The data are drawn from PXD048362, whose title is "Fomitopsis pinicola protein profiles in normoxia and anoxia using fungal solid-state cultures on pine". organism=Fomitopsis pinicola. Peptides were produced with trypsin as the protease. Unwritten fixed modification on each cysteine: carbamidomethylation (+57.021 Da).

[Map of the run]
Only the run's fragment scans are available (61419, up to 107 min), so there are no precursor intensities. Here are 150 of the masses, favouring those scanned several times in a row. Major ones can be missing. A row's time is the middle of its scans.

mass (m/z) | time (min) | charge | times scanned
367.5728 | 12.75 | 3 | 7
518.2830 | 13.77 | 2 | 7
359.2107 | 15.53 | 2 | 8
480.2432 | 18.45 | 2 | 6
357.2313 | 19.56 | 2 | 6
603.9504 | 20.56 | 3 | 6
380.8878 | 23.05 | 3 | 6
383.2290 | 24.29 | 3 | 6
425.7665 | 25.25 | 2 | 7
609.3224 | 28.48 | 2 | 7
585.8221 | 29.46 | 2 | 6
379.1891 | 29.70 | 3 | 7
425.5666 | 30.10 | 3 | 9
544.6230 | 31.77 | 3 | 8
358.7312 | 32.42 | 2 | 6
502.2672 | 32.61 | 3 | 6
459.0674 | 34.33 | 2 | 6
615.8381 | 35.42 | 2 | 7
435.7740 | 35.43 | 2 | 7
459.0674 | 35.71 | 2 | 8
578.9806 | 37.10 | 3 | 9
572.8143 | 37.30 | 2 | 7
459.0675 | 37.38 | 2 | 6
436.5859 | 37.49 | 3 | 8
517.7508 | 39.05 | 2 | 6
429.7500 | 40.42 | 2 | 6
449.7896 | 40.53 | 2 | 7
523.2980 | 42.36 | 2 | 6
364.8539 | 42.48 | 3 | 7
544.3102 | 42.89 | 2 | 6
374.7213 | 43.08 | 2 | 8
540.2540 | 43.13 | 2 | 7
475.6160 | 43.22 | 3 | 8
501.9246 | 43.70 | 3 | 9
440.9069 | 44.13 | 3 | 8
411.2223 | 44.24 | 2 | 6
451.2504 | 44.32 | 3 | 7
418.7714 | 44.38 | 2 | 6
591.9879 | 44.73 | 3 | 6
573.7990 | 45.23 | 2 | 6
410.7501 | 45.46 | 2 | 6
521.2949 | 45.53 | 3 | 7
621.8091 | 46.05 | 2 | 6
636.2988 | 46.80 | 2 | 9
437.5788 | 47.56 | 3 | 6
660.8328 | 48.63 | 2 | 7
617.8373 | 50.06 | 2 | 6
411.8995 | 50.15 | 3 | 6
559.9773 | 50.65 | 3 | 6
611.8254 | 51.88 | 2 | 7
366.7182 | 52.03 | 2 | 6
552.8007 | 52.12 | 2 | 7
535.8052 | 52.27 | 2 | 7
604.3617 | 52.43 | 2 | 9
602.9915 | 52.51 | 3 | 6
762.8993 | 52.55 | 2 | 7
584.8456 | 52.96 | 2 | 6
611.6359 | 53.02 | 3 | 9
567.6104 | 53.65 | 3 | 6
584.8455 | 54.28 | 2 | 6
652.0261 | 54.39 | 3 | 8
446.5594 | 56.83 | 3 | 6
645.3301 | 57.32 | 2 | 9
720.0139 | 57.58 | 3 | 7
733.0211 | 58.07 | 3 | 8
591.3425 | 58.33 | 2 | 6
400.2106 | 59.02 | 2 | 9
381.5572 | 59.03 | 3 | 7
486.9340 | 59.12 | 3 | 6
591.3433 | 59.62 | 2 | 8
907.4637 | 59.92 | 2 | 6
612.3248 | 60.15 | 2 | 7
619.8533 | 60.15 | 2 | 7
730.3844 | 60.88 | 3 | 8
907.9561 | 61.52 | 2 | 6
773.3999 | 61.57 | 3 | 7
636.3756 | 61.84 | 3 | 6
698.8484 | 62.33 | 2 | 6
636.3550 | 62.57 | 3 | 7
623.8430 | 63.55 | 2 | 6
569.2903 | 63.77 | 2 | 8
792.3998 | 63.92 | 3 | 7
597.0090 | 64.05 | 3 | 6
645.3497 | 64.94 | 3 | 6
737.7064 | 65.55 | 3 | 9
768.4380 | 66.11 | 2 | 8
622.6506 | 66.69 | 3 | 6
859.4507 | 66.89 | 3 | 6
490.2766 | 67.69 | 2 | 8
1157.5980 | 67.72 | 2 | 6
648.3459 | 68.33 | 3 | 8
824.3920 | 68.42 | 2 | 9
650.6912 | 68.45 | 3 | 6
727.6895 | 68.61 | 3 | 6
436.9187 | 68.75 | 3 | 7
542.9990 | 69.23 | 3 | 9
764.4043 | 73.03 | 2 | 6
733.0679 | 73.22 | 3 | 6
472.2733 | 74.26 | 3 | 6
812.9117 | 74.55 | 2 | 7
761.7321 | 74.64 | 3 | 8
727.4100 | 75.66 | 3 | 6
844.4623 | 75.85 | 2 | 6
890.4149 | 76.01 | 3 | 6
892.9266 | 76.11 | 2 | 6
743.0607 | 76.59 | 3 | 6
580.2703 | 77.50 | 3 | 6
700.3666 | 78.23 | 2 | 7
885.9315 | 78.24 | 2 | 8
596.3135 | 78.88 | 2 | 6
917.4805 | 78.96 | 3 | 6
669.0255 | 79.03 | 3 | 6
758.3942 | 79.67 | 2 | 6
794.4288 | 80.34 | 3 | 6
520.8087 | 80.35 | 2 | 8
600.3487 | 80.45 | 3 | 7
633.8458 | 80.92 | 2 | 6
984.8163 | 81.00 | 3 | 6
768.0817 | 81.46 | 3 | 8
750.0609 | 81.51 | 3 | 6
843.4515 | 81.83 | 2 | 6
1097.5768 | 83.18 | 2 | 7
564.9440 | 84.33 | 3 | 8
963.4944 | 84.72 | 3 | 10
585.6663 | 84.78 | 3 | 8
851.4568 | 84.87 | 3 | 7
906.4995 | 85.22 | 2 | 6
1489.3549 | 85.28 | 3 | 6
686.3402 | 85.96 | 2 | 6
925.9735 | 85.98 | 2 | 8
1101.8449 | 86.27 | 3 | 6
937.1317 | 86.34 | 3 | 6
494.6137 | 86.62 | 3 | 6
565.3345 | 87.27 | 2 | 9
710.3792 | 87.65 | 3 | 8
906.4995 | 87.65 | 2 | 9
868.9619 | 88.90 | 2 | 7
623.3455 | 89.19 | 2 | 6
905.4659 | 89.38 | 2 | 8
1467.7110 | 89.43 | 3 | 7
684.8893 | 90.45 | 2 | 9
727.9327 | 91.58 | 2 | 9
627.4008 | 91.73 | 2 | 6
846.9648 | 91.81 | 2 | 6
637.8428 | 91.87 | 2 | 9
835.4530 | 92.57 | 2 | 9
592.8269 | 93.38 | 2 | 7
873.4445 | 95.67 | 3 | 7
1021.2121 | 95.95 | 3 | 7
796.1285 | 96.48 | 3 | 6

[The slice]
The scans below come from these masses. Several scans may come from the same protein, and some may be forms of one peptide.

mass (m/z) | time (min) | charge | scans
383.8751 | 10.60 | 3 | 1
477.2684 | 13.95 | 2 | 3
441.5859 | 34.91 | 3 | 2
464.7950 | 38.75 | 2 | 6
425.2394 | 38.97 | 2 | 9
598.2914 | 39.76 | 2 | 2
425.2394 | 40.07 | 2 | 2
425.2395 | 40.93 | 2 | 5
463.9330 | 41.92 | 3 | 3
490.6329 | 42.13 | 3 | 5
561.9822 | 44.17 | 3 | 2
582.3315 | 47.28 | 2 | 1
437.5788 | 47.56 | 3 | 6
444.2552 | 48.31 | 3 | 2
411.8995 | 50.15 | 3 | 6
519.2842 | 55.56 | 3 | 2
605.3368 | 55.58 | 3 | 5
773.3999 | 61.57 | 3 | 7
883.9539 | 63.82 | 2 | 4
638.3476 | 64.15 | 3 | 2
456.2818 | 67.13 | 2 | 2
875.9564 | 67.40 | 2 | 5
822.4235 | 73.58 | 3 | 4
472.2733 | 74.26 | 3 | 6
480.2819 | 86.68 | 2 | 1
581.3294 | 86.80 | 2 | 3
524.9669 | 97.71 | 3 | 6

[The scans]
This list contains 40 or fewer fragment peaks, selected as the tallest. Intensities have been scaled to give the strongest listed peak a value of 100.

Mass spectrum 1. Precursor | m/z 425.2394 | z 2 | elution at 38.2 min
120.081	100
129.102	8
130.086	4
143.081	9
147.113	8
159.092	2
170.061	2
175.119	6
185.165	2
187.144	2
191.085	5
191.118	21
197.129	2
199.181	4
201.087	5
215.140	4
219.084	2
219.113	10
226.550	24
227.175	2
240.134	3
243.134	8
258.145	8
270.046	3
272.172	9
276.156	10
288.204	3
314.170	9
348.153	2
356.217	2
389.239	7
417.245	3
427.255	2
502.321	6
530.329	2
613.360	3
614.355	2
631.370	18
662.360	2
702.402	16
Peptide call: FAELIEK (prob. 95%)
Protein: Elongation factor 1-alpha (FOMPIDRAFT_1021956, S8EGQ5, Fomitopsis schrenkii)
Matched peaks: 120.081 = immonium F; 129.102 = y1-H2O+; 130.086 = y1-NH3+; 147.113 = y1+; 191.118 = a2+; 199.181 = int LI-CO; 201.087 = int AE; 215.140 = int EL-CO; 219.113 = b2+; 227.175 = int LI; 243.134 = int EL; 258.145 = y2-H2O+; 276.156 = y2+; 314.170 = int AEL; 348.153 = b3+; 356.217 = int ELI; 389.239 = y3+; 427.255 = int AELI; 502.321 = y4+; 613.360 = y5-H2O+; 631.370 = y5+; 702.402 = y6+

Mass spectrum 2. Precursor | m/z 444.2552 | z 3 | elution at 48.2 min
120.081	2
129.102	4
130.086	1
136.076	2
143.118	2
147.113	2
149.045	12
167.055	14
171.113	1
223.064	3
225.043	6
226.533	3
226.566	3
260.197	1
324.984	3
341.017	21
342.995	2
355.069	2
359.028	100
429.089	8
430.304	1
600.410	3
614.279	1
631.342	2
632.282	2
Peptide call: DMRQTVAVGIIK (prob. 90%)
Protein: Elongation factor 1-alpha (FOMPIDRAFT_1021956, S8EGQ5, Fomitopsis schrenkii)
Matched peaks: 129.102 = y1-H2O+; 130.086 = y1-NH3+; 147.113 = y1+; 260.197 = y2+; 430.304 = y4+; 600.410 = y6+; 632.282 = b5+

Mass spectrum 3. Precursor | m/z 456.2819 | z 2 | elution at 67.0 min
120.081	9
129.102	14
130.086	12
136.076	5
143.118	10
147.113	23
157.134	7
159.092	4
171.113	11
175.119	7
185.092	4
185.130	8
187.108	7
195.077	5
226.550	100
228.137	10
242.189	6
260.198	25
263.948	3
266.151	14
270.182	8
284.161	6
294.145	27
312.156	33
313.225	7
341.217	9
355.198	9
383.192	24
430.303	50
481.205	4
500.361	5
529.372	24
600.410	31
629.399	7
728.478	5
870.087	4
Relative to scan 2, this peptide measures about 419.19 Da lighter. The peaks in common include scan 2's y1+, y2+, y4+ and y6+.
Peptide call: [Gln->pyro-Glu]-QTVAVGIIK (prob. 99%)
Protein: Elongation factor 1-alpha (FOMPIDRAFT_1021956, S8EGQ5, Fomitopsis schrenkii)
Matched peaks: 129.102 = y1-H2O+; 130.086 = y1-NH3+; 143.118 = int VA-CO; 147.113 = y1+; 171.113 = int VA; 185.092 = a2+; 195.077 = b2-H2O+; 242.189 = y2-H2O+; 260.198 = y2+; 270.182 = int VAV; 284.161 = a3+; 294.145 = b3-H2O+; 312.156 = b3+; 341.217 = int AVGI; 355.198 = a4+; 383.192 = b4+; 430.303 = y4+; 529.372 = y5+; 600.410 = y6+

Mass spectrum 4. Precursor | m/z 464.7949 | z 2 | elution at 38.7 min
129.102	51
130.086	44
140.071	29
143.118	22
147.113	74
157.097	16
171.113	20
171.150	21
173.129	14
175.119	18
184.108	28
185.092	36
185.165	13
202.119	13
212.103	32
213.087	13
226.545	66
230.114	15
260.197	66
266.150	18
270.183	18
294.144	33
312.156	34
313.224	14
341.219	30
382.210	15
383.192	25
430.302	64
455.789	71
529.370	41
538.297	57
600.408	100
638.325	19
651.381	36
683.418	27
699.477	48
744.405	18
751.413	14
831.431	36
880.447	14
Compared with scan 3, the neutral mass is about 17.03 Da heavier. Recurring here: scan 3's y1+, y2+, y4+, y5+ and y6+.
Peptide call: QTVAVGIIK (prob. 99%)
Protein: Elongation factor 1-alpha (FOMPIDRAFT_1021956, S8EGQ5, Fomitopsis schrenkii)
Matched peaks: 129.102 = y1-H2O+; 130.086 = y1-NH3+; 143.118 = int VA-CO; 147.113 = y1+; 157.097 = int VG; 171.113 = int VA; 202.119 = a2+; 212.103 = b2-H2O+; 213.087 = b2-NH3+; 230.114 = b2+; 260.197 = y2+; 270.183 = int VAV; 312.156 = b3-NH3+; 341.219 = int AVGI; 382.210 = b4-H2O+; 383.192 = b4-NH3+; 430.302 = y4+; 455.789 = prec-H2O++; 529.370 = y5+; 538.297 = b6-H2O+; 600.408 = y6+; 651.381 = b7-H2O+; 699.477 = y7+

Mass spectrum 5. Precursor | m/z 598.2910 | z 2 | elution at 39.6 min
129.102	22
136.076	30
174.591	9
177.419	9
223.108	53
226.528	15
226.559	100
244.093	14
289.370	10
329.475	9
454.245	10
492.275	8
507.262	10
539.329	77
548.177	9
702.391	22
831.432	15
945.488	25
Peptide call: SYNEYPPLGR (prob. 90%)
Protein: Elongation factor 1-alpha (FOMPIDRAFT_1021956, S8EGQ5, Fomitopsis schrenkii)
Matched peaks: 136.076 = immonium Y; 223.108 = a2+; 244.093 = int NE; 539.329 = y5+; 702.391 = y6+; 831.432 = y7+; 945.488 = y8+

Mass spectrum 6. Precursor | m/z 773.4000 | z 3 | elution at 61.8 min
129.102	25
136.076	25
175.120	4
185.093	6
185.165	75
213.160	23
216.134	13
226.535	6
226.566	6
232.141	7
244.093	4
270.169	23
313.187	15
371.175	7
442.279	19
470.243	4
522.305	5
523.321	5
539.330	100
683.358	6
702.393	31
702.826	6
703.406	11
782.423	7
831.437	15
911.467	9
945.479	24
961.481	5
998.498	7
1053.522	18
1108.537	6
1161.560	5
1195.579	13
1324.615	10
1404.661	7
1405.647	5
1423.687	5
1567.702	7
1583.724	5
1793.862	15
Compared with scan 5, the neutral mass is about 1122.61 Da heavier. Shared peaks include scan 5's y5+, y6+, y7+ and y8+.
Peptide call: LVPSKPLCVESYNEYPPLGR (prob. 99%)
Protein: Elongation factor 1-alpha (FOMPIDRAFT_1021956, S8EGQ5, Fomitopsis schrenkii)
Matched peaks: 136.076 = immonium Y; 175.120 = y1+; 185.093 = int PS; 185.165 = a2+; 213.160 = b2+; 216.134 = int SK; 232.141 = y2+; 244.093 = int NE; 270.169 = y5++; 313.187 = int PSK; 371.175 = int PLC; 442.279 = y4+; 470.243 = int PLCV; 522.305 = y5-NH3+; 523.321 = int PSKPL; 539.330 = y5+; 683.358 = int PSKPLC; 702.393 = y6+; 831.437 = y7+; 945.479 = y8+; 961.481 = y16++; 1053.522 = y18++; 1108.537 = y9+; 1195.579 = y10+; 1324.615 = y11+; 1423.687 = y12+; 1583.724 = y13+; 1793.862 = y15+

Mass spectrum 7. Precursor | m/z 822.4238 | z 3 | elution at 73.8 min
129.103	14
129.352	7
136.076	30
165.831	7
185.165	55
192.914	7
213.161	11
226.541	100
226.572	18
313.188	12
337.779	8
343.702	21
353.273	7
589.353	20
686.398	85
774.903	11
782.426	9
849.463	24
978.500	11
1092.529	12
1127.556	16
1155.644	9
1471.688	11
Compared with scan 6, the neutral mass is about 147.07 Da heavier. Recurring here: that scan's b2+. Moved by the same mass, divided by the ion's charge: scan 6's y4+ to 589.353 (y5+ here), y5+ to 686.398 (y6+ here), y5++ to 343.702 (y6++ here), y6+ to 849.463 (y7+ here), y7+ to 978.500 (y8+ here).
Peptide call: LVPSKPLCVESYNEYPPLGRF (prob. 90%)
Protein: Elongation factor 1-alpha (FOMPIDRAFT_1021956, S8EGQ5, Fomitopsis schrenkii)
Matched peaks: 136.076 = immonium Y; 185.165 = a2+; 213.161 = b2+; 313.188 = int PSK; 343.702 = y6++; 589.353 = y5+; 686.398 = y6+; 849.463 = y7+; 978.500 = y8+; 1092.529 = y9+; 1471.688 = y12+

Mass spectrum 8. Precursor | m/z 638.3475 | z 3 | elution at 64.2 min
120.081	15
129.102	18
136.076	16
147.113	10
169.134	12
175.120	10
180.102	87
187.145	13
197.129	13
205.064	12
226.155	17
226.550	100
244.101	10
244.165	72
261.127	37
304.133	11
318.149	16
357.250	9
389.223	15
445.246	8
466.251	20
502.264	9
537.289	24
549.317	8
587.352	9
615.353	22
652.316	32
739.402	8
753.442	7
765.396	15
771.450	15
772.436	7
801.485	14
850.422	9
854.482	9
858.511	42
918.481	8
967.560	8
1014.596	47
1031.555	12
Peptide call: FETPKFVVTVIDAPGHR (prob. 90%)
Protein: Elongation factor 1-alpha (FOMPIDRAFT_1021956, S8EGQ5, Fomitopsis schrenkii)
Matched peaks: 120.081 = immonium F; 175.120 = y1+; 318.149 = y6-NH3++; 466.251 = y4+; 537.289 = y5+; 652.316 = y6+; 765.396 = y7+; 1031.555 = b9-H2O+
Likely interfering peptide: IM[Oxidation]GVGPLYAIPK (2+), giving 147.113 = y1+; 244.165 = y2+; 261.127 = b2+; 357.250 = y3+; 801.485 = y7+; 858.511 = y8+; 918.481 = b9+; 1014.596 = y10+

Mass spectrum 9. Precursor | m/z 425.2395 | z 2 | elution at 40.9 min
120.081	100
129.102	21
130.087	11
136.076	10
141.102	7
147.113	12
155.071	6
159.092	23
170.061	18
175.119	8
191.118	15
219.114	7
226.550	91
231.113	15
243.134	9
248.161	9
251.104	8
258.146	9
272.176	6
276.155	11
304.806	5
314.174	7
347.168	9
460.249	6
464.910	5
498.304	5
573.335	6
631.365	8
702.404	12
The same precursor as scan 1, but 3 min later. Shared peaks include that scan's b2+, y1+, y2+, y5+ and y6+.
Peptide call: FAELIEK (prob. 65%)
Protein: Elongation factor 1-alpha (FOMPIDRAFT_1021956, S8EGQ5, Fomitopsis schrenkii), if the peptide is right
Matched peaks: 120.081 = immonium F; 129.102 = y1-H2O+; 130.087 = y1-NH3+; 147.113 = y1+; 191.118 = a2+; 219.114 = b2+; 243.134 = int EL; 258.146 = y2-H2O+; 276.155 = y2+; 314.174 = int AEL; 631.365 = y5+; 702.404 = y6+

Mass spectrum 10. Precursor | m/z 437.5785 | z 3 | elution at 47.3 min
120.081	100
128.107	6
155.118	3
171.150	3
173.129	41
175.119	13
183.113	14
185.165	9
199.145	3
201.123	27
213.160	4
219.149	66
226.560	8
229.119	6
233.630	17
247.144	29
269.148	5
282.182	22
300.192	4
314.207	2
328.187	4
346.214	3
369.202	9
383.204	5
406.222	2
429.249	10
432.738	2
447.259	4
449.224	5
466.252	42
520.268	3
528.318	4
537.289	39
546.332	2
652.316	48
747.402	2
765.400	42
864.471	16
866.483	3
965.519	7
Relative to scan 8, the neutral mass is about 602.31 Da lighter. Shared peaks include that scan's y1+, y4+, y5+, y6+ and y7+.
Peptide call: FVVTVIDAPGHR (prob. 99%)
Protein: Elongation factor 1-alpha (FOMPIDRAFT_1021956, S8EGQ5, Fomitopsis schrenkii)
Matched peaks: 120.081 = immonium F; 171.150 = int VV-CO; 173.129 = int VT-CO; 175.119 = y1+; 183.113 = int VT-H2O; 185.165 = int VI-CO; 199.145 = int VV; 201.123 = int VT; 213.160 = int VI; 219.149 = a2+; 229.119 = int ID; 233.630 = y4++; 247.144 = b2+; 269.148 = y5++; 282.182 = int VVT-H2O; 300.192 = int VVT; 314.207 = int TVI; 328.187 = int VID; 346.214 = b3+; 369.202 = y3+; 383.204 = y7++; 429.249 = b4-H2O+; 432.738 = y8++; 447.259 = b4+; 449.224 = y4-NH3+; 466.252 = y4+; 520.268 = y5-NH3+; 528.318 = b5-H2O+; 537.289 = y5+; 546.332 = b5+; 652.316 = y6+; 765.400 = y7+; 864.471 = y8+; 965.519 = y9+

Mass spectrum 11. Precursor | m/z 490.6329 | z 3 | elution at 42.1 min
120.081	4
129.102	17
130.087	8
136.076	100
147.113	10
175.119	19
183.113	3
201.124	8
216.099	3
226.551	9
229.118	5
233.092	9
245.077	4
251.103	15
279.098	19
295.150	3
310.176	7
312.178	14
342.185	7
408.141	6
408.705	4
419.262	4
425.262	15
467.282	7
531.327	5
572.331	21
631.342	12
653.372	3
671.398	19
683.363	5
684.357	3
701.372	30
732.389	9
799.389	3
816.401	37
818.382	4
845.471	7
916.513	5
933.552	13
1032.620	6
Peptide call: KPLRLPLQDVYK (prob. 85%)
Protein: Elongation factor 1-alpha (FOMPIDRAFT_1021956, S8EGQ5, Fomitopsis schrenkii)
Matched peaks: 129.102 = y1-H2O+; 130.087 = y1-NH3+; 136.076 = immonium Y; 147.113 = y1+; 310.176 = y2+; 531.327 = b9++; 671.398 = y11++

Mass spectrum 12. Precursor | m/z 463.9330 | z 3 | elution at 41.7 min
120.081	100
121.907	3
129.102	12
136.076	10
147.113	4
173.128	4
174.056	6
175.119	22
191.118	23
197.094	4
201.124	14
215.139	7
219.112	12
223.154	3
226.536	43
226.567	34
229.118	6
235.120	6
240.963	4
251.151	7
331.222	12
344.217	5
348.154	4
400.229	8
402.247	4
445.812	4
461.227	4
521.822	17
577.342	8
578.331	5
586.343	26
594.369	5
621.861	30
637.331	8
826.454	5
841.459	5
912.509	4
Peptide call: FAELIEKIDRR (prob. 99%)
Protein: Elongation factor 1-alpha (FOMPIDRAFT_1021956, S8EGQ5, Fomitopsis schrenkii)
Matched peaks: 120.081 = immonium F; 175.119 = y1+; 191.118 = a2+; 201.124 = int ID-CO; 219.112 = b2+; 229.118 = int ID; 331.222 = y2+; 344.217 = y5++; 348.154 = b3+; 400.229 = y6-NH3++; 521.822 = y8++; 577.342 = y9-H2O++; 586.343 = y9++; 621.861 = y10++

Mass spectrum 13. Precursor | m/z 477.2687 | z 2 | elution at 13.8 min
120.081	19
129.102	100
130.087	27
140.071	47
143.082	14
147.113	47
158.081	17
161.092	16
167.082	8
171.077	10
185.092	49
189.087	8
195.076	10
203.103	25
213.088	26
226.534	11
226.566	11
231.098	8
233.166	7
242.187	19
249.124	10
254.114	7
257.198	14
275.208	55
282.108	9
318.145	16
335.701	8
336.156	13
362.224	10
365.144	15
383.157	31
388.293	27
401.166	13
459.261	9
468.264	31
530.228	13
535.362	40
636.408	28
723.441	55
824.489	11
Peptide call: ETSTFIKK (prob. 99%)
Protein: Elongation factor 1-alpha (FOMPIDRAFT_1021956, S8EGQ5, Fomitopsis schrenkii)
Matched peaks: 120.081 = immonium F; 129.102 = y1-H2O+; 130.087 = y1-NH3+; 147.113 = y1+; 161.092 = int TS-CO; 171.077 = int TS-H2O; 189.087 = int TS; 203.103 = a2+; 213.088 = b2-H2O+; 231.098 = b2+; 242.187 = int IK; 249.124 = int TF; 257.198 = y2-H2O+; 275.208 = y2+; 318.145 = int STF-H2O; 336.156 = int STF; 362.224 = y6++; 388.293 = y3+; 401.166 = b4-H2O+; 468.264 = prec-H2O++; 535.362 = y4+; 636.408 = y5+; 723.441 = y6+; 824.489 = y7+

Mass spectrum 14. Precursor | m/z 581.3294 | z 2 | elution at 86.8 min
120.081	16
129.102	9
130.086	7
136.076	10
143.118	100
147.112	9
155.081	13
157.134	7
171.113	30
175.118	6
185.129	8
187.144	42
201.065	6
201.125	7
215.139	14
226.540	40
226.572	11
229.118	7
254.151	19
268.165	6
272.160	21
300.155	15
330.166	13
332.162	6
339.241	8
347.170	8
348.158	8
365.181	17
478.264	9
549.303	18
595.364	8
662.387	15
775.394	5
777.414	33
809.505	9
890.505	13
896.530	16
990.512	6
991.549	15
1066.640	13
Peptide call: GITIDIALW[Dioxidation]K (prob. 90%)
Protein: Elongation factor 1-alpha (FOMPIDRAFT_1021956, S8EGQ5, Fomitopsis schrenkii)
Matched peaks: 129.102 = y1-H2O+; 130.086 = y1-NH3+; 143.118 = a2+; 147.112 = y1+; 157.134 = int IA-CO; 171.113 = b2+; 185.129 = int IA; 187.144 = int IT-CO; 201.125 = int ID-CO; 215.139 = int IT; 229.118 = int ID; 254.151 = b3-H2O+; 272.160 = b3+; 300.155 = int DIA; 330.166 = int TID; 332.162 = int LW[Dioxidation]; 347.170 = y2-H2O+; 348.158 = y2-NH3+; 365.181 = y2+; 478.264 = y3+; 549.303 = y4+; 662.387 = y5+; 777.414 = y6+; 890.505 = y7+; 991.549 = y8+

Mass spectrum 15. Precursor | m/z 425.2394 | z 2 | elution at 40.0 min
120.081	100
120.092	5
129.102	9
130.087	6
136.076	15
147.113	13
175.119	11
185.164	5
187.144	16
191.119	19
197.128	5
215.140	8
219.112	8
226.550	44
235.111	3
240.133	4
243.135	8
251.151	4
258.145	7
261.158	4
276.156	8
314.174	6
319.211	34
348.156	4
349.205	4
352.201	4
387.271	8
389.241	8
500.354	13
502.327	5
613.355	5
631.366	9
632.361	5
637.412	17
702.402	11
Same precursor as scan 1, but 2 min later. Shared peaks include scan 1's b2+, b3+, y1+, y2+, y3+, y4+, y5+ and y6+.
Peptide call: FAELIEK (prob. 95%)
Protein: Elongation factor 1-alpha (FOMPIDRAFT_1021956, S8EGQ5, Fomitopsis schrenkii)
Matched peaks: 120.081 = immonium F; 129.102 = y1-H2O+; 130.087 = y1-NH3+; 147.113 = y1+; 191.119 = a2+; 215.140 = int EL-CO; 219.112 = b2+; 243.135 = int EL; 258.145 = y2-H2O+; 276.156 = y2+; 314.174 = int AEL; 348.156 = b3+; 389.241 = y3+; 502.327 = y4+; 613.355 = y5-H2O+; 631.366 = y5+; 702.402 = y6+

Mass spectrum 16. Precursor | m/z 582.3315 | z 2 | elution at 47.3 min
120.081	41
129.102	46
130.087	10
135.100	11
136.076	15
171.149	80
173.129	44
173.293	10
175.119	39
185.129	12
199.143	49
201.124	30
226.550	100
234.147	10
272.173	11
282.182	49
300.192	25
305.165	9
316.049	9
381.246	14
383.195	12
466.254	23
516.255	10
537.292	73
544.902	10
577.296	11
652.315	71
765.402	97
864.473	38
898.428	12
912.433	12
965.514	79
Relative to scan 10, this peptide measures about 147.07 Da lighter. Shared peaks include that scan's y1+, y4+, y5+, y6+, y7+, y8+ and y9+. Moved by the same mass: that scan's b3+ to 199.143 (b2+ here), b4+ to 300.192 (b3+ here).
Peptide call: VVTVIDAPGHR (prob. 99%)
Protein: Elongation factor 1-alpha (FOMPIDRAFT_1021956, S8EGQ5, Fomitopsis schrenkii)
Matched peaks: 171.149 = a2+; 173.129 = int VT-CO; 175.119 = y1+; 199.143 = b2+; 201.124 = int VT; 282.182 = b3-H2O+; 300.192 = b3+; 381.246 = b4-H2O+; 466.254 = y4+; 537.292 = y5+; 652.315 = y6+; 765.402 = y7+; 864.473 = y8+; 965.514 = y9+

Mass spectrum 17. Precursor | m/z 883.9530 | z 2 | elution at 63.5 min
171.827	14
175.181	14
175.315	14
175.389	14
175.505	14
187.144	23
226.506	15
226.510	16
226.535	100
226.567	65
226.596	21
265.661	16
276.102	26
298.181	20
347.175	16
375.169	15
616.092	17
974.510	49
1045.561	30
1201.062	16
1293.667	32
Peptide call: AGM[Oxidation]VVTFAPSNVTTEVK (prob. 90%)
Protein: Elongation factor 1-alpha (FOMPIDRAFT_1021956, S8EGQ5, Fomitopsis schrenkii)
Matched peaks: 276.102 = b3+; 347.175 = a4+; 375.169 = b4+; 974.510 = y9+; 1045.561 = y10+; 1293.667 = y12+

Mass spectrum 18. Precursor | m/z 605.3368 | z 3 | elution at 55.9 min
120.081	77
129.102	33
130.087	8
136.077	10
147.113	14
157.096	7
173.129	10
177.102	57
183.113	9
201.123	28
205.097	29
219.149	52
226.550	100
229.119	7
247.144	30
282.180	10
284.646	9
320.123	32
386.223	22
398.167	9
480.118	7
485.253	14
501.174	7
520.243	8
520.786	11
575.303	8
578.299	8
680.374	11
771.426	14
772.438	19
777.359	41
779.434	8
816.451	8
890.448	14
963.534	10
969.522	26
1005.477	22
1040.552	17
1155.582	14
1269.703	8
Relative to scan 10, this peptide measures about 503.27 Da heavier. The peaks in common include scan 10's b2+. Shifted by that mass, divided by the ion's charge: that scan's y4+ to 969.522 (y8+ here), y5+ to 1040.552 (y9+ here), y5++ to 520.786 (y9++ here), y6+ to 1155.582 (y10+ here).
Peptide call: FVVTVIDAPGHRDFIK (prob. 90%)
Protein: Elongation factor 1-alpha (FOMPIDRAFT_1021956, S8EGQ5, Fomitopsis schrenkii)
Matched peaks: 120.081 = immonium F; 129.102 = y1-H2O+; 130.087 = y1-NH3+; 147.113 = y1+; 219.149 = a2+; 247.144 = b2+; 520.786 = y9++; 578.299 = y10++; 969.522 = y8+; 1040.552 = y9+; 1155.582 = y10+
Likely interfering peptide: GFDISDDELAK (2+), giving 205.097 = b2+; 320.123 = b3+; 520.243 = b5+; 575.303 = y5+; 777.359 = y7+; 890.448 = y8+; 1005.477 = y9+

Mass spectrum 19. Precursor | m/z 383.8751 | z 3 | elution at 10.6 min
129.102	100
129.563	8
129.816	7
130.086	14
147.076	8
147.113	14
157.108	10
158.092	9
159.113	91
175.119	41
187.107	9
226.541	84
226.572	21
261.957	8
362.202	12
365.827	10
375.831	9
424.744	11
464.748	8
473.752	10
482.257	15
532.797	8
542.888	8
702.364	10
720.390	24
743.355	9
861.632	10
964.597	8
Peptide call: SVDKTEKTGGK (prob. 99%)
Protein: Elongation factor 1-alpha (FOMPIDRAFT_1021956, S8EGQ5, Fomitopsis schrenkii)
Matched peaks: 129.102 = y1-H2O+; 130.086 = y1-NH3+; 147.113 = y1+; 159.113 = a2+; 187.107 = b2+; 362.202 = y4+; 424.744 = y8++; 482.257 = y9++; 720.390 = y7+

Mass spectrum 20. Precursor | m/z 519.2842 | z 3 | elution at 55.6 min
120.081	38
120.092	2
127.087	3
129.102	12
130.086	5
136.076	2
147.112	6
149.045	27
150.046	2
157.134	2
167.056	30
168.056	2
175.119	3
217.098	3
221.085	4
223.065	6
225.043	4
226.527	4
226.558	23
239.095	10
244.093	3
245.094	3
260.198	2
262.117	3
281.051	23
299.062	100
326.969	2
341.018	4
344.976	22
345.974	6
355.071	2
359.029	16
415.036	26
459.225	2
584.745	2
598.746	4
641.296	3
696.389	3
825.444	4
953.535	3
Peptide call: FNEIVKETSTFIK (prob. 99%)
Protein: Elongation factor 1-alpha (FOMPIDRAFT_1021956, S8EGQ5, Fomitopsis schrenkii)
Matched peaks: 120.081 = immonium F; 129.102 = y1-H2O+; 130.086 = y1-NH3+; 147.112 = y1+; 245.094 = b2-NH3+; 260.198 = y2+; 262.117 = b2+; 696.389 = y6+; 825.444 = y7+; 953.535 = y8+

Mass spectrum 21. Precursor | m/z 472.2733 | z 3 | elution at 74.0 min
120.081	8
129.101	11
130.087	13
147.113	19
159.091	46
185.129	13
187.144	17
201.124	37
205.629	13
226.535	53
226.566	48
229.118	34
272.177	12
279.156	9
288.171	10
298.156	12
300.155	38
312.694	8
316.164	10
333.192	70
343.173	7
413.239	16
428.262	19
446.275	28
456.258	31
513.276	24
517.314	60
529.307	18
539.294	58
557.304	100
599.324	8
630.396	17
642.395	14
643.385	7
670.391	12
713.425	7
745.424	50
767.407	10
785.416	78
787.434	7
Peptide call: ERGITIDIALWK (prob. 99%)
Protein: Elongation factor 1-alpha (FOMPIDRAFT_1021956, S8EGQ5, Fomitopsis schrenkii)
Matched peaks: 129.101 = y1-H2O+; 130.087 = y1-NH3+; 147.113 = y1+; 159.091 = immonium W; 185.129 = int IA; 201.124 = int ID-CO; 229.118 = int ID; 279.156 = b5++; 300.155 = int DIA; 316.164 = y2-NH3+; 333.192 = y2+; 343.173 = b3+; 413.239 = int IDIA; 428.262 = a4+; 446.275 = y3+; 456.258 = b4+; 517.314 = y4+; 529.307 = a5+; 539.294 = b5-H2O+; 557.304 = b5+; 630.396 = y5+; 642.395 = a6+; 643.385 = y11++; 670.391 = b6+; 745.424 = y6+; 767.407 = b7-H2O+; 785.416 = b7+

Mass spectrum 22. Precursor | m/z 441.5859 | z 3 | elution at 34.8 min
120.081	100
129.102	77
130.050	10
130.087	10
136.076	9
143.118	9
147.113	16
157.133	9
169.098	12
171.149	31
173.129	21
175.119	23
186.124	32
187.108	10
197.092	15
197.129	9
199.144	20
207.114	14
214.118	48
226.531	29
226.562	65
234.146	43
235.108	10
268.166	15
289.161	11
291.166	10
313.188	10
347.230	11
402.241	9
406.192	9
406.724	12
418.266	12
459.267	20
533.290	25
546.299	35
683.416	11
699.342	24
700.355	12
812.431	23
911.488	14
Peptide call: VNVVVIGHVDSGK (prob. 99%)
Protein: Elongation factor 1-alpha (FOMPIDRAFT_1021956, S8EGQ5, Fomitopsis schrenkii)
Matched peaks: 129.102 = y1-H2O+; 130.087 = y1-NH3+; 147.113 = y1+; 186.124 = a2+; 187.108 = y2-NH3+; 197.092 = b2-NH3+; 214.118 = b2+; 291.166 = y3+; 313.188 = b3+; 406.192 = y4+; 406.724 = y8++; 699.342 = y7+; 812.431 = y8+; 911.488 = y9+

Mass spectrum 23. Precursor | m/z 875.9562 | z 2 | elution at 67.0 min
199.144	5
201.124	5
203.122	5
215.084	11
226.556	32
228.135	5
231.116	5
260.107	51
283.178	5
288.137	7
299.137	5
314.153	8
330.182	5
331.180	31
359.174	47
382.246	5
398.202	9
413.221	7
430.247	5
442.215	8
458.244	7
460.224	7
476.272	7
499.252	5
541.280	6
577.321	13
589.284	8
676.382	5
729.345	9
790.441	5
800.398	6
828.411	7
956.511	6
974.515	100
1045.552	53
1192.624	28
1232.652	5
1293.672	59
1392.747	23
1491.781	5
Against scan 17, this peptide measures about 15.99 Da lighter. The peaks in common include scan 17's y9+, y10+ and y12+. Shifted by that mass: scan 17's b3+ to 260.107, b4+ to 359.174.
Peptide call: AGMVVTFAPSNVTTEVK (prob. 99%)
Protein: Elongation factor 1-alpha (FOMPIDRAFT_1021956, S8EGQ5, Fomitopsis schrenkii)
Matched peaks: 199.144 = int VV; 201.124 = int VT; 203.122 = int MV-CO; 231.116 = int MV; 260.107 = b3+; 288.137 = int GMV; 299.137 = int PSN; 331.180 = a4+; 359.174 = b4+; 398.202 = int PSNV; 430.247 = a5+; 458.244 = b5+; 476.272 = y4+; 499.252 = int PSNVT; 541.280 = b6-H2O+; 577.321 = y5+; 676.382 = y6+; 790.441 = y7+; 956.511 = y9-H2O+; 974.515 = y9+; 1045.552 = y10+; 1192.624 = y11+; 1293.672 = y12+; 1392.747 = y13+

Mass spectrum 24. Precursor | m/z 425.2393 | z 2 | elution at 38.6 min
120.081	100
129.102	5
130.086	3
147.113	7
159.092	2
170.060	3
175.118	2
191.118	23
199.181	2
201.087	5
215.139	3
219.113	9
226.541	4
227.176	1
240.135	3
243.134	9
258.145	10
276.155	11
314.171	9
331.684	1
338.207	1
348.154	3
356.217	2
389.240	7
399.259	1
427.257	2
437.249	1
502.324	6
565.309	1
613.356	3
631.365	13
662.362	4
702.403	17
Same precursor as scan 1 and at about the same time. Recurring here: that scan's b2+, b3+, y1+, y2+, y3+, y4+, y5+ and y6+.
Peptide call: FAELIEK (prob. 95%)
Protein: Elongation factor 1-alpha (FOMPIDRAFT_1021956, S8EGQ5, Fomitopsis schrenkii)
Matched peaks: 120.081 = immonium F; 129.102 = y1-H2O+; 130.086 = y1-NH3+; 147.113 = y1+; 191.118 = a2+; 199.181 = int LI-CO; 201.087 = int AE; 215.139 = int EL-CO; 219.113 = b2+; 227.176 = int LI; 243.134 = int EL; 258.145 = y2-H2O+; 276.155 = y2+; 314.171 = int AEL; 338.207 = int ELI-H2O; 348.154 = b3+; 356.217 = int ELI; 389.240 = y3+; 427.257 = int AELI; 502.324 = y4+; 613.356 = y5-H2O+; 631.365 = y5+; 702.403 = y6+

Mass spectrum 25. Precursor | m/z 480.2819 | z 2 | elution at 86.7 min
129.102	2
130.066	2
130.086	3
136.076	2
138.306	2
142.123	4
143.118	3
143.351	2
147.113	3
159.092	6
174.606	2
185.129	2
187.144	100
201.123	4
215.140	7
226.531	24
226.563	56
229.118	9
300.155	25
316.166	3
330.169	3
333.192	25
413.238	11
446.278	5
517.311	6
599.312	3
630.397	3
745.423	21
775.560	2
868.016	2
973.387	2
Against scan 21, this peptide measures about 455.25 Da lighter. Shared peaks include that scan's y1+, y2+, y3+, y4+, y5+ and y6+. Moved by the same mass: scan 21's b6+ to 215.140 (b2+ here), b7+ to 330.169 (b3+ here).
Peptide call: TIDIALWK (prob. 99%)
Protein: Elongation factor 1-alpha (FOMPIDRAFT_1021956, S8EGQ5, Fomitopsis schrenkii)
Matched peaks: 129.102 = y1-H2O+; 130.086 = y1-NH3+; 147.113 = y1+; 159.092 = immonium W; 185.129 = int IA; 187.144 = a2+; 201.123 = int ID-CO; 215.140 = b2+; 229.118 = int ID; 300.155 = int DIA; 316.166 = y2-NH3+; 330.169 = b3+; 333.192 = y2+; 413.238 = int IDIA; 446.278 = y3+; 517.311 = y4+; 630.397 = y5+; 745.423 = y6+

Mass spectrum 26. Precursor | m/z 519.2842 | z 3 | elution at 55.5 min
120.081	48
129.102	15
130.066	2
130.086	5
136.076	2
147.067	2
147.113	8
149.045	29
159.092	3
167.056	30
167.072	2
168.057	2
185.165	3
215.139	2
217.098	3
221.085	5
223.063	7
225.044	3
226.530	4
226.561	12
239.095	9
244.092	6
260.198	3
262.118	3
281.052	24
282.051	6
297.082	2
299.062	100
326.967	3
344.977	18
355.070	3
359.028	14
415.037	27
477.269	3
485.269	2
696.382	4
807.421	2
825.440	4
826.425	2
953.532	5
The same precursor as scan 20 and at about the same time. The peaks in common include that scan's b2+, y1+, y2+, y6+, y7+ and y8+.
Peptide call: FNEIVKETSTFIK (prob. 99%)
Protein: Elongation factor 1-alpha (FOMPIDRAFT_1021956, S8EGQ5, Fomitopsis schrenkii)
Matched peaks: 120.081 = immonium F; 129.102 = y1-H2O+; 130.086 = y1-NH3+; 147.113 = y1+; 260.198 = y2+; 262.118 = b2+; 477.269 = y8++; 696.382 = y6+; 807.421 = y7-H2O+; 825.440 = y7+; 953.532 = y8+

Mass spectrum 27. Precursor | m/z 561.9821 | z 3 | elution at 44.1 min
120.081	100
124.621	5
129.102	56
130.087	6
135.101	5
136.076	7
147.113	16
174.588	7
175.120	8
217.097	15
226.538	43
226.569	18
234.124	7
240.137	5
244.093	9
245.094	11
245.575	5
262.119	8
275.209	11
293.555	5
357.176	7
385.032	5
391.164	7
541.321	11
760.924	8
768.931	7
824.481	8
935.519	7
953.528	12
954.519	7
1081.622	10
Compared with scan 20, this peptide measures about 128.09 Da heavier. Shared peaks include that scan's b2+ and y1+. Shifted by that mass: that scan's y6+ to 824.481 (y7+ here), y7+ to 953.528 (y8+ here), y8+ to 1081.622 (y9+ here).
Peptide call: FNEIVKETSTFIKK (prob. 99%)
Protein: Elongation factor 1-alpha (FOMPIDRAFT_1021956, S8EGQ5, Fomitopsis schrenkii)
Matched peaks: 120.081 = immonium F; 129.102 = y1-H2O+; 130.087 = y1-NH3+; 147.113 = y1+; 234.124 = a2+; 244.093 = int NE; 245.094 = b2-NH3+; 262.119 = b2+; 275.209 = y2+; 357.176 = int NEI; 391.164 = b3+; 541.321 = y9++; 768.931 = y13++; 824.481 = y7+; 935.519 = y8-H2O+; 953.528 = y8+; 1081.622 = y9+

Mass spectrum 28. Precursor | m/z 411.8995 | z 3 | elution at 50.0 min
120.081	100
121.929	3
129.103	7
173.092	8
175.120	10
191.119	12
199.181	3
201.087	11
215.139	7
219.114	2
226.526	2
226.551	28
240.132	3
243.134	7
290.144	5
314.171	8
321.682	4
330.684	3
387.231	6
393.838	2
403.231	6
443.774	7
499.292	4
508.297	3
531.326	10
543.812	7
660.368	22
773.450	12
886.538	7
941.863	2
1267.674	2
Compared with scan 12, this peptide measures about 156.10 Da lighter. The peaks in common include that scan's b2+ and y1+. Shifted by that mass, divided by the ion's charge: that scan's y8++ to 443.774 (y7++ here), y9++ to 508.297 (y8++ here), y10++ to 543.812 (y9++ here).
Peptide call: FAELIEKIDR (prob. 99%)
Protein: Elongation factor 1-alpha (FOMPIDRAFT_1021956, S8EGQ5, Fomitopsis schrenkii)
Matched peaks: 120.081 = immonium F; 173.092 = int AE-CO; 175.120 = y1+; 191.119 = a2+; 201.087 = int AE; 215.139 = int EL-CO; 219.114 = b2+; 243.134 = int EL; 290.144 = y2+; 314.171 = int AEL; 321.682 = y5-H2O++; 330.684 = y5++; 387.231 = y6++; 403.231 = y3+; 443.774 = y7++; 499.292 = y8-H2O++; 508.297 = y8++; 531.326 = y4+; 543.812 = y9++; 660.368 = y5+; 773.450 = y6+; 886.538 = y7+

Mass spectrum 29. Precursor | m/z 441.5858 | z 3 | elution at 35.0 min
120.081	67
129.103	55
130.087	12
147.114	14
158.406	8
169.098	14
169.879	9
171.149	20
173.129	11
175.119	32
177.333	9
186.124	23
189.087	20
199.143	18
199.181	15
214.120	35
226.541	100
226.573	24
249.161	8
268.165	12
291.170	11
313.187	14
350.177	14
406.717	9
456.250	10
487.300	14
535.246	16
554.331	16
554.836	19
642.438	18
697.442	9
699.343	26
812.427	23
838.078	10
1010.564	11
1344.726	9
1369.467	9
Same precursor as scan 22 and at about the same time. The peaks in common include that scan's b2+, b3+, y1+, y3+, y7+, y8+ and y8++.
Peptide call: VNVVVIGHVDSGK (prob. 99%)
Protein: Elongation factor 1-alpha (FOMPIDRAFT_1021956, S8EGQ5, Fomitopsis schrenkii)
Matched peaks: 129.103 = y1-H2O+; 130.087 = y1-NH3+; 147.114 = y1+; 186.124 = a2+; 214.120 = b2+; 291.170 = y3+; 313.187 = b3+; 350.177 = y7++; 406.717 = y8++; 456.250 = y9++; 699.343 = y7+; 812.427 = y8+; 1010.564 = y10+

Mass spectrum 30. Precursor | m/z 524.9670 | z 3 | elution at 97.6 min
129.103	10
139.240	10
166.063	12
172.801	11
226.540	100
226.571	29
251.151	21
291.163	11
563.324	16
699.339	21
Against scan 22, this peptide measures about 250.14 Da heavier. The peaks in common include that scan's y3+ and y7+. Shifted by that mass: scan 22's b3+ to 563.324 (b5+ here).
Peptide call: LHVNVVVIGHVDSGK (prob. 90%)
Protein: Elongation factor 1-alpha (FOMPIDRAFT_1021956, S8EGQ5, Fomitopsis schrenkii)
Matched peaks: 129.103 = y1-H2O+; 251.151 = b2+; 291.163 = y3+; 563.324 = b5+; 699.339 = y7+

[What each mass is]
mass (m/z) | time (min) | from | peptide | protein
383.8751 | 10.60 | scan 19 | SVDKTEKTGGK | Elongation factor 1-alpha (S8EGQ5)
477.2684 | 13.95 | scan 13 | ETSTFIKK | Elongation factor 1-alpha (S8EGQ5)
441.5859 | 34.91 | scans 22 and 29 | VNVVVIGHVDSGK | Elongation factor 1-alpha (S8EGQ5)
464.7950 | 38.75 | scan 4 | QTVAVGIIK | Elongation factor 1-alpha (S8EGQ5)
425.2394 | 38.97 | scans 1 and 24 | FAELIEK | Elongation factor 1-alpha (S8EGQ5)
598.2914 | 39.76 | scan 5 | SYNEYPPLGR | Elongation factor 1-alpha (S8EGQ5)
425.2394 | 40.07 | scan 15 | FAELIEK | Elongation factor 1-alpha (S8EGQ5)
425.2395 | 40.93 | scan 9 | FAELIEK (uncertain) | Elongation factor 1-alpha (S8EGQ5), if the peptide is right
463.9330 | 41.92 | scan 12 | FAELIEKIDRR | Elongation factor 1-alpha (S8EGQ5)
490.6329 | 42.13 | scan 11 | KPLRLPLQDVYK | Elongation factor 1-alpha (S8EGQ5)
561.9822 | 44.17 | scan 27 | FNEIVKETSTFIKK | Elongation factor 1-alpha (S8EGQ5)
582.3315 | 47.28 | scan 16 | VVTVIDAPGHR | Elongation factor 1-alpha (S8EGQ5)
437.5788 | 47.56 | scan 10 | FVVTVIDAPGHR | Elongation factor 1-alpha (S8EGQ5)
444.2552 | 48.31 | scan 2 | DMRQTVAVGIIK | Elongation factor 1-alpha (S8EGQ5)
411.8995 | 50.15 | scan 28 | FAELIEKIDR | Elongation factor 1-alpha (S8EGQ5)
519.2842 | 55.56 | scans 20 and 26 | FNEIVKETSTFIK | Elongation factor 1-alpha (S8EGQ5)
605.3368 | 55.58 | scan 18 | FVVTVIDAPGHRDFIK | Elongation factor 1-alpha (S8EGQ5)
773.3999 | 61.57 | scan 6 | LVPSKPLCVESYNEYPPLGR | Elongation factor 1-alpha (S8EGQ5)
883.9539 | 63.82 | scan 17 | AGM[Oxidation]VVTFAPSNVTTEVK | Elongation factor 1-alpha (S8EGQ5)
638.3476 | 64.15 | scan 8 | FETPKFVVTVIDAPGHR | Elongation factor 1-alpha (S8EGQ5)
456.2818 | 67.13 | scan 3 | [Gln->pyro-Glu]-QTVAVGIIK | Elongation factor 1-alpha (S8EGQ5)
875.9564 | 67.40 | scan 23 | AGMVVTFAPSNVTTEVK | Elongation factor 1-alpha (S8EGQ5)
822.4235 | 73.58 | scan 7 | LVPSKPLCVESYNEYPPLGRF | Elongation factor 1-alpha (S8EGQ5)
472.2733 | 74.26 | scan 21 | ERGITIDIALWK | Elongation factor 1-alpha (S8EGQ5)
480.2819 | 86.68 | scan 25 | TIDIALWK | Elongation factor 1-alpha (S8EGQ5)
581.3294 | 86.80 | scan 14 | GITIDIALW[Dioxidation]K | Elongation factor 1-alpha (S8EGQ5)
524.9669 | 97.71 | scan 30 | LHVNVVVIGHVDSGK | Elongation factor 1-alpha (S8EGQ5)

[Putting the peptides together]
- Scans 1, 2, 3, 4, 5, 6, 7, 8, 10, 11, 12, 13, 14, 15, 16, 17, 18, 19, 20, 21, 22, 23, 24, 25, 26, 27, 28, 29 and 30: 23 peptides of Elongation factor 1-alpha (FOMPIDRAFT_1021956, S8EGQ5, Fomitopsis schrenkii). These scans cover residues 6-20, 68-100, 165-178, 242-253, 272-288, 370-380, 402-422 and 426-448 of its 460 residues. Scan 9 may belong here too.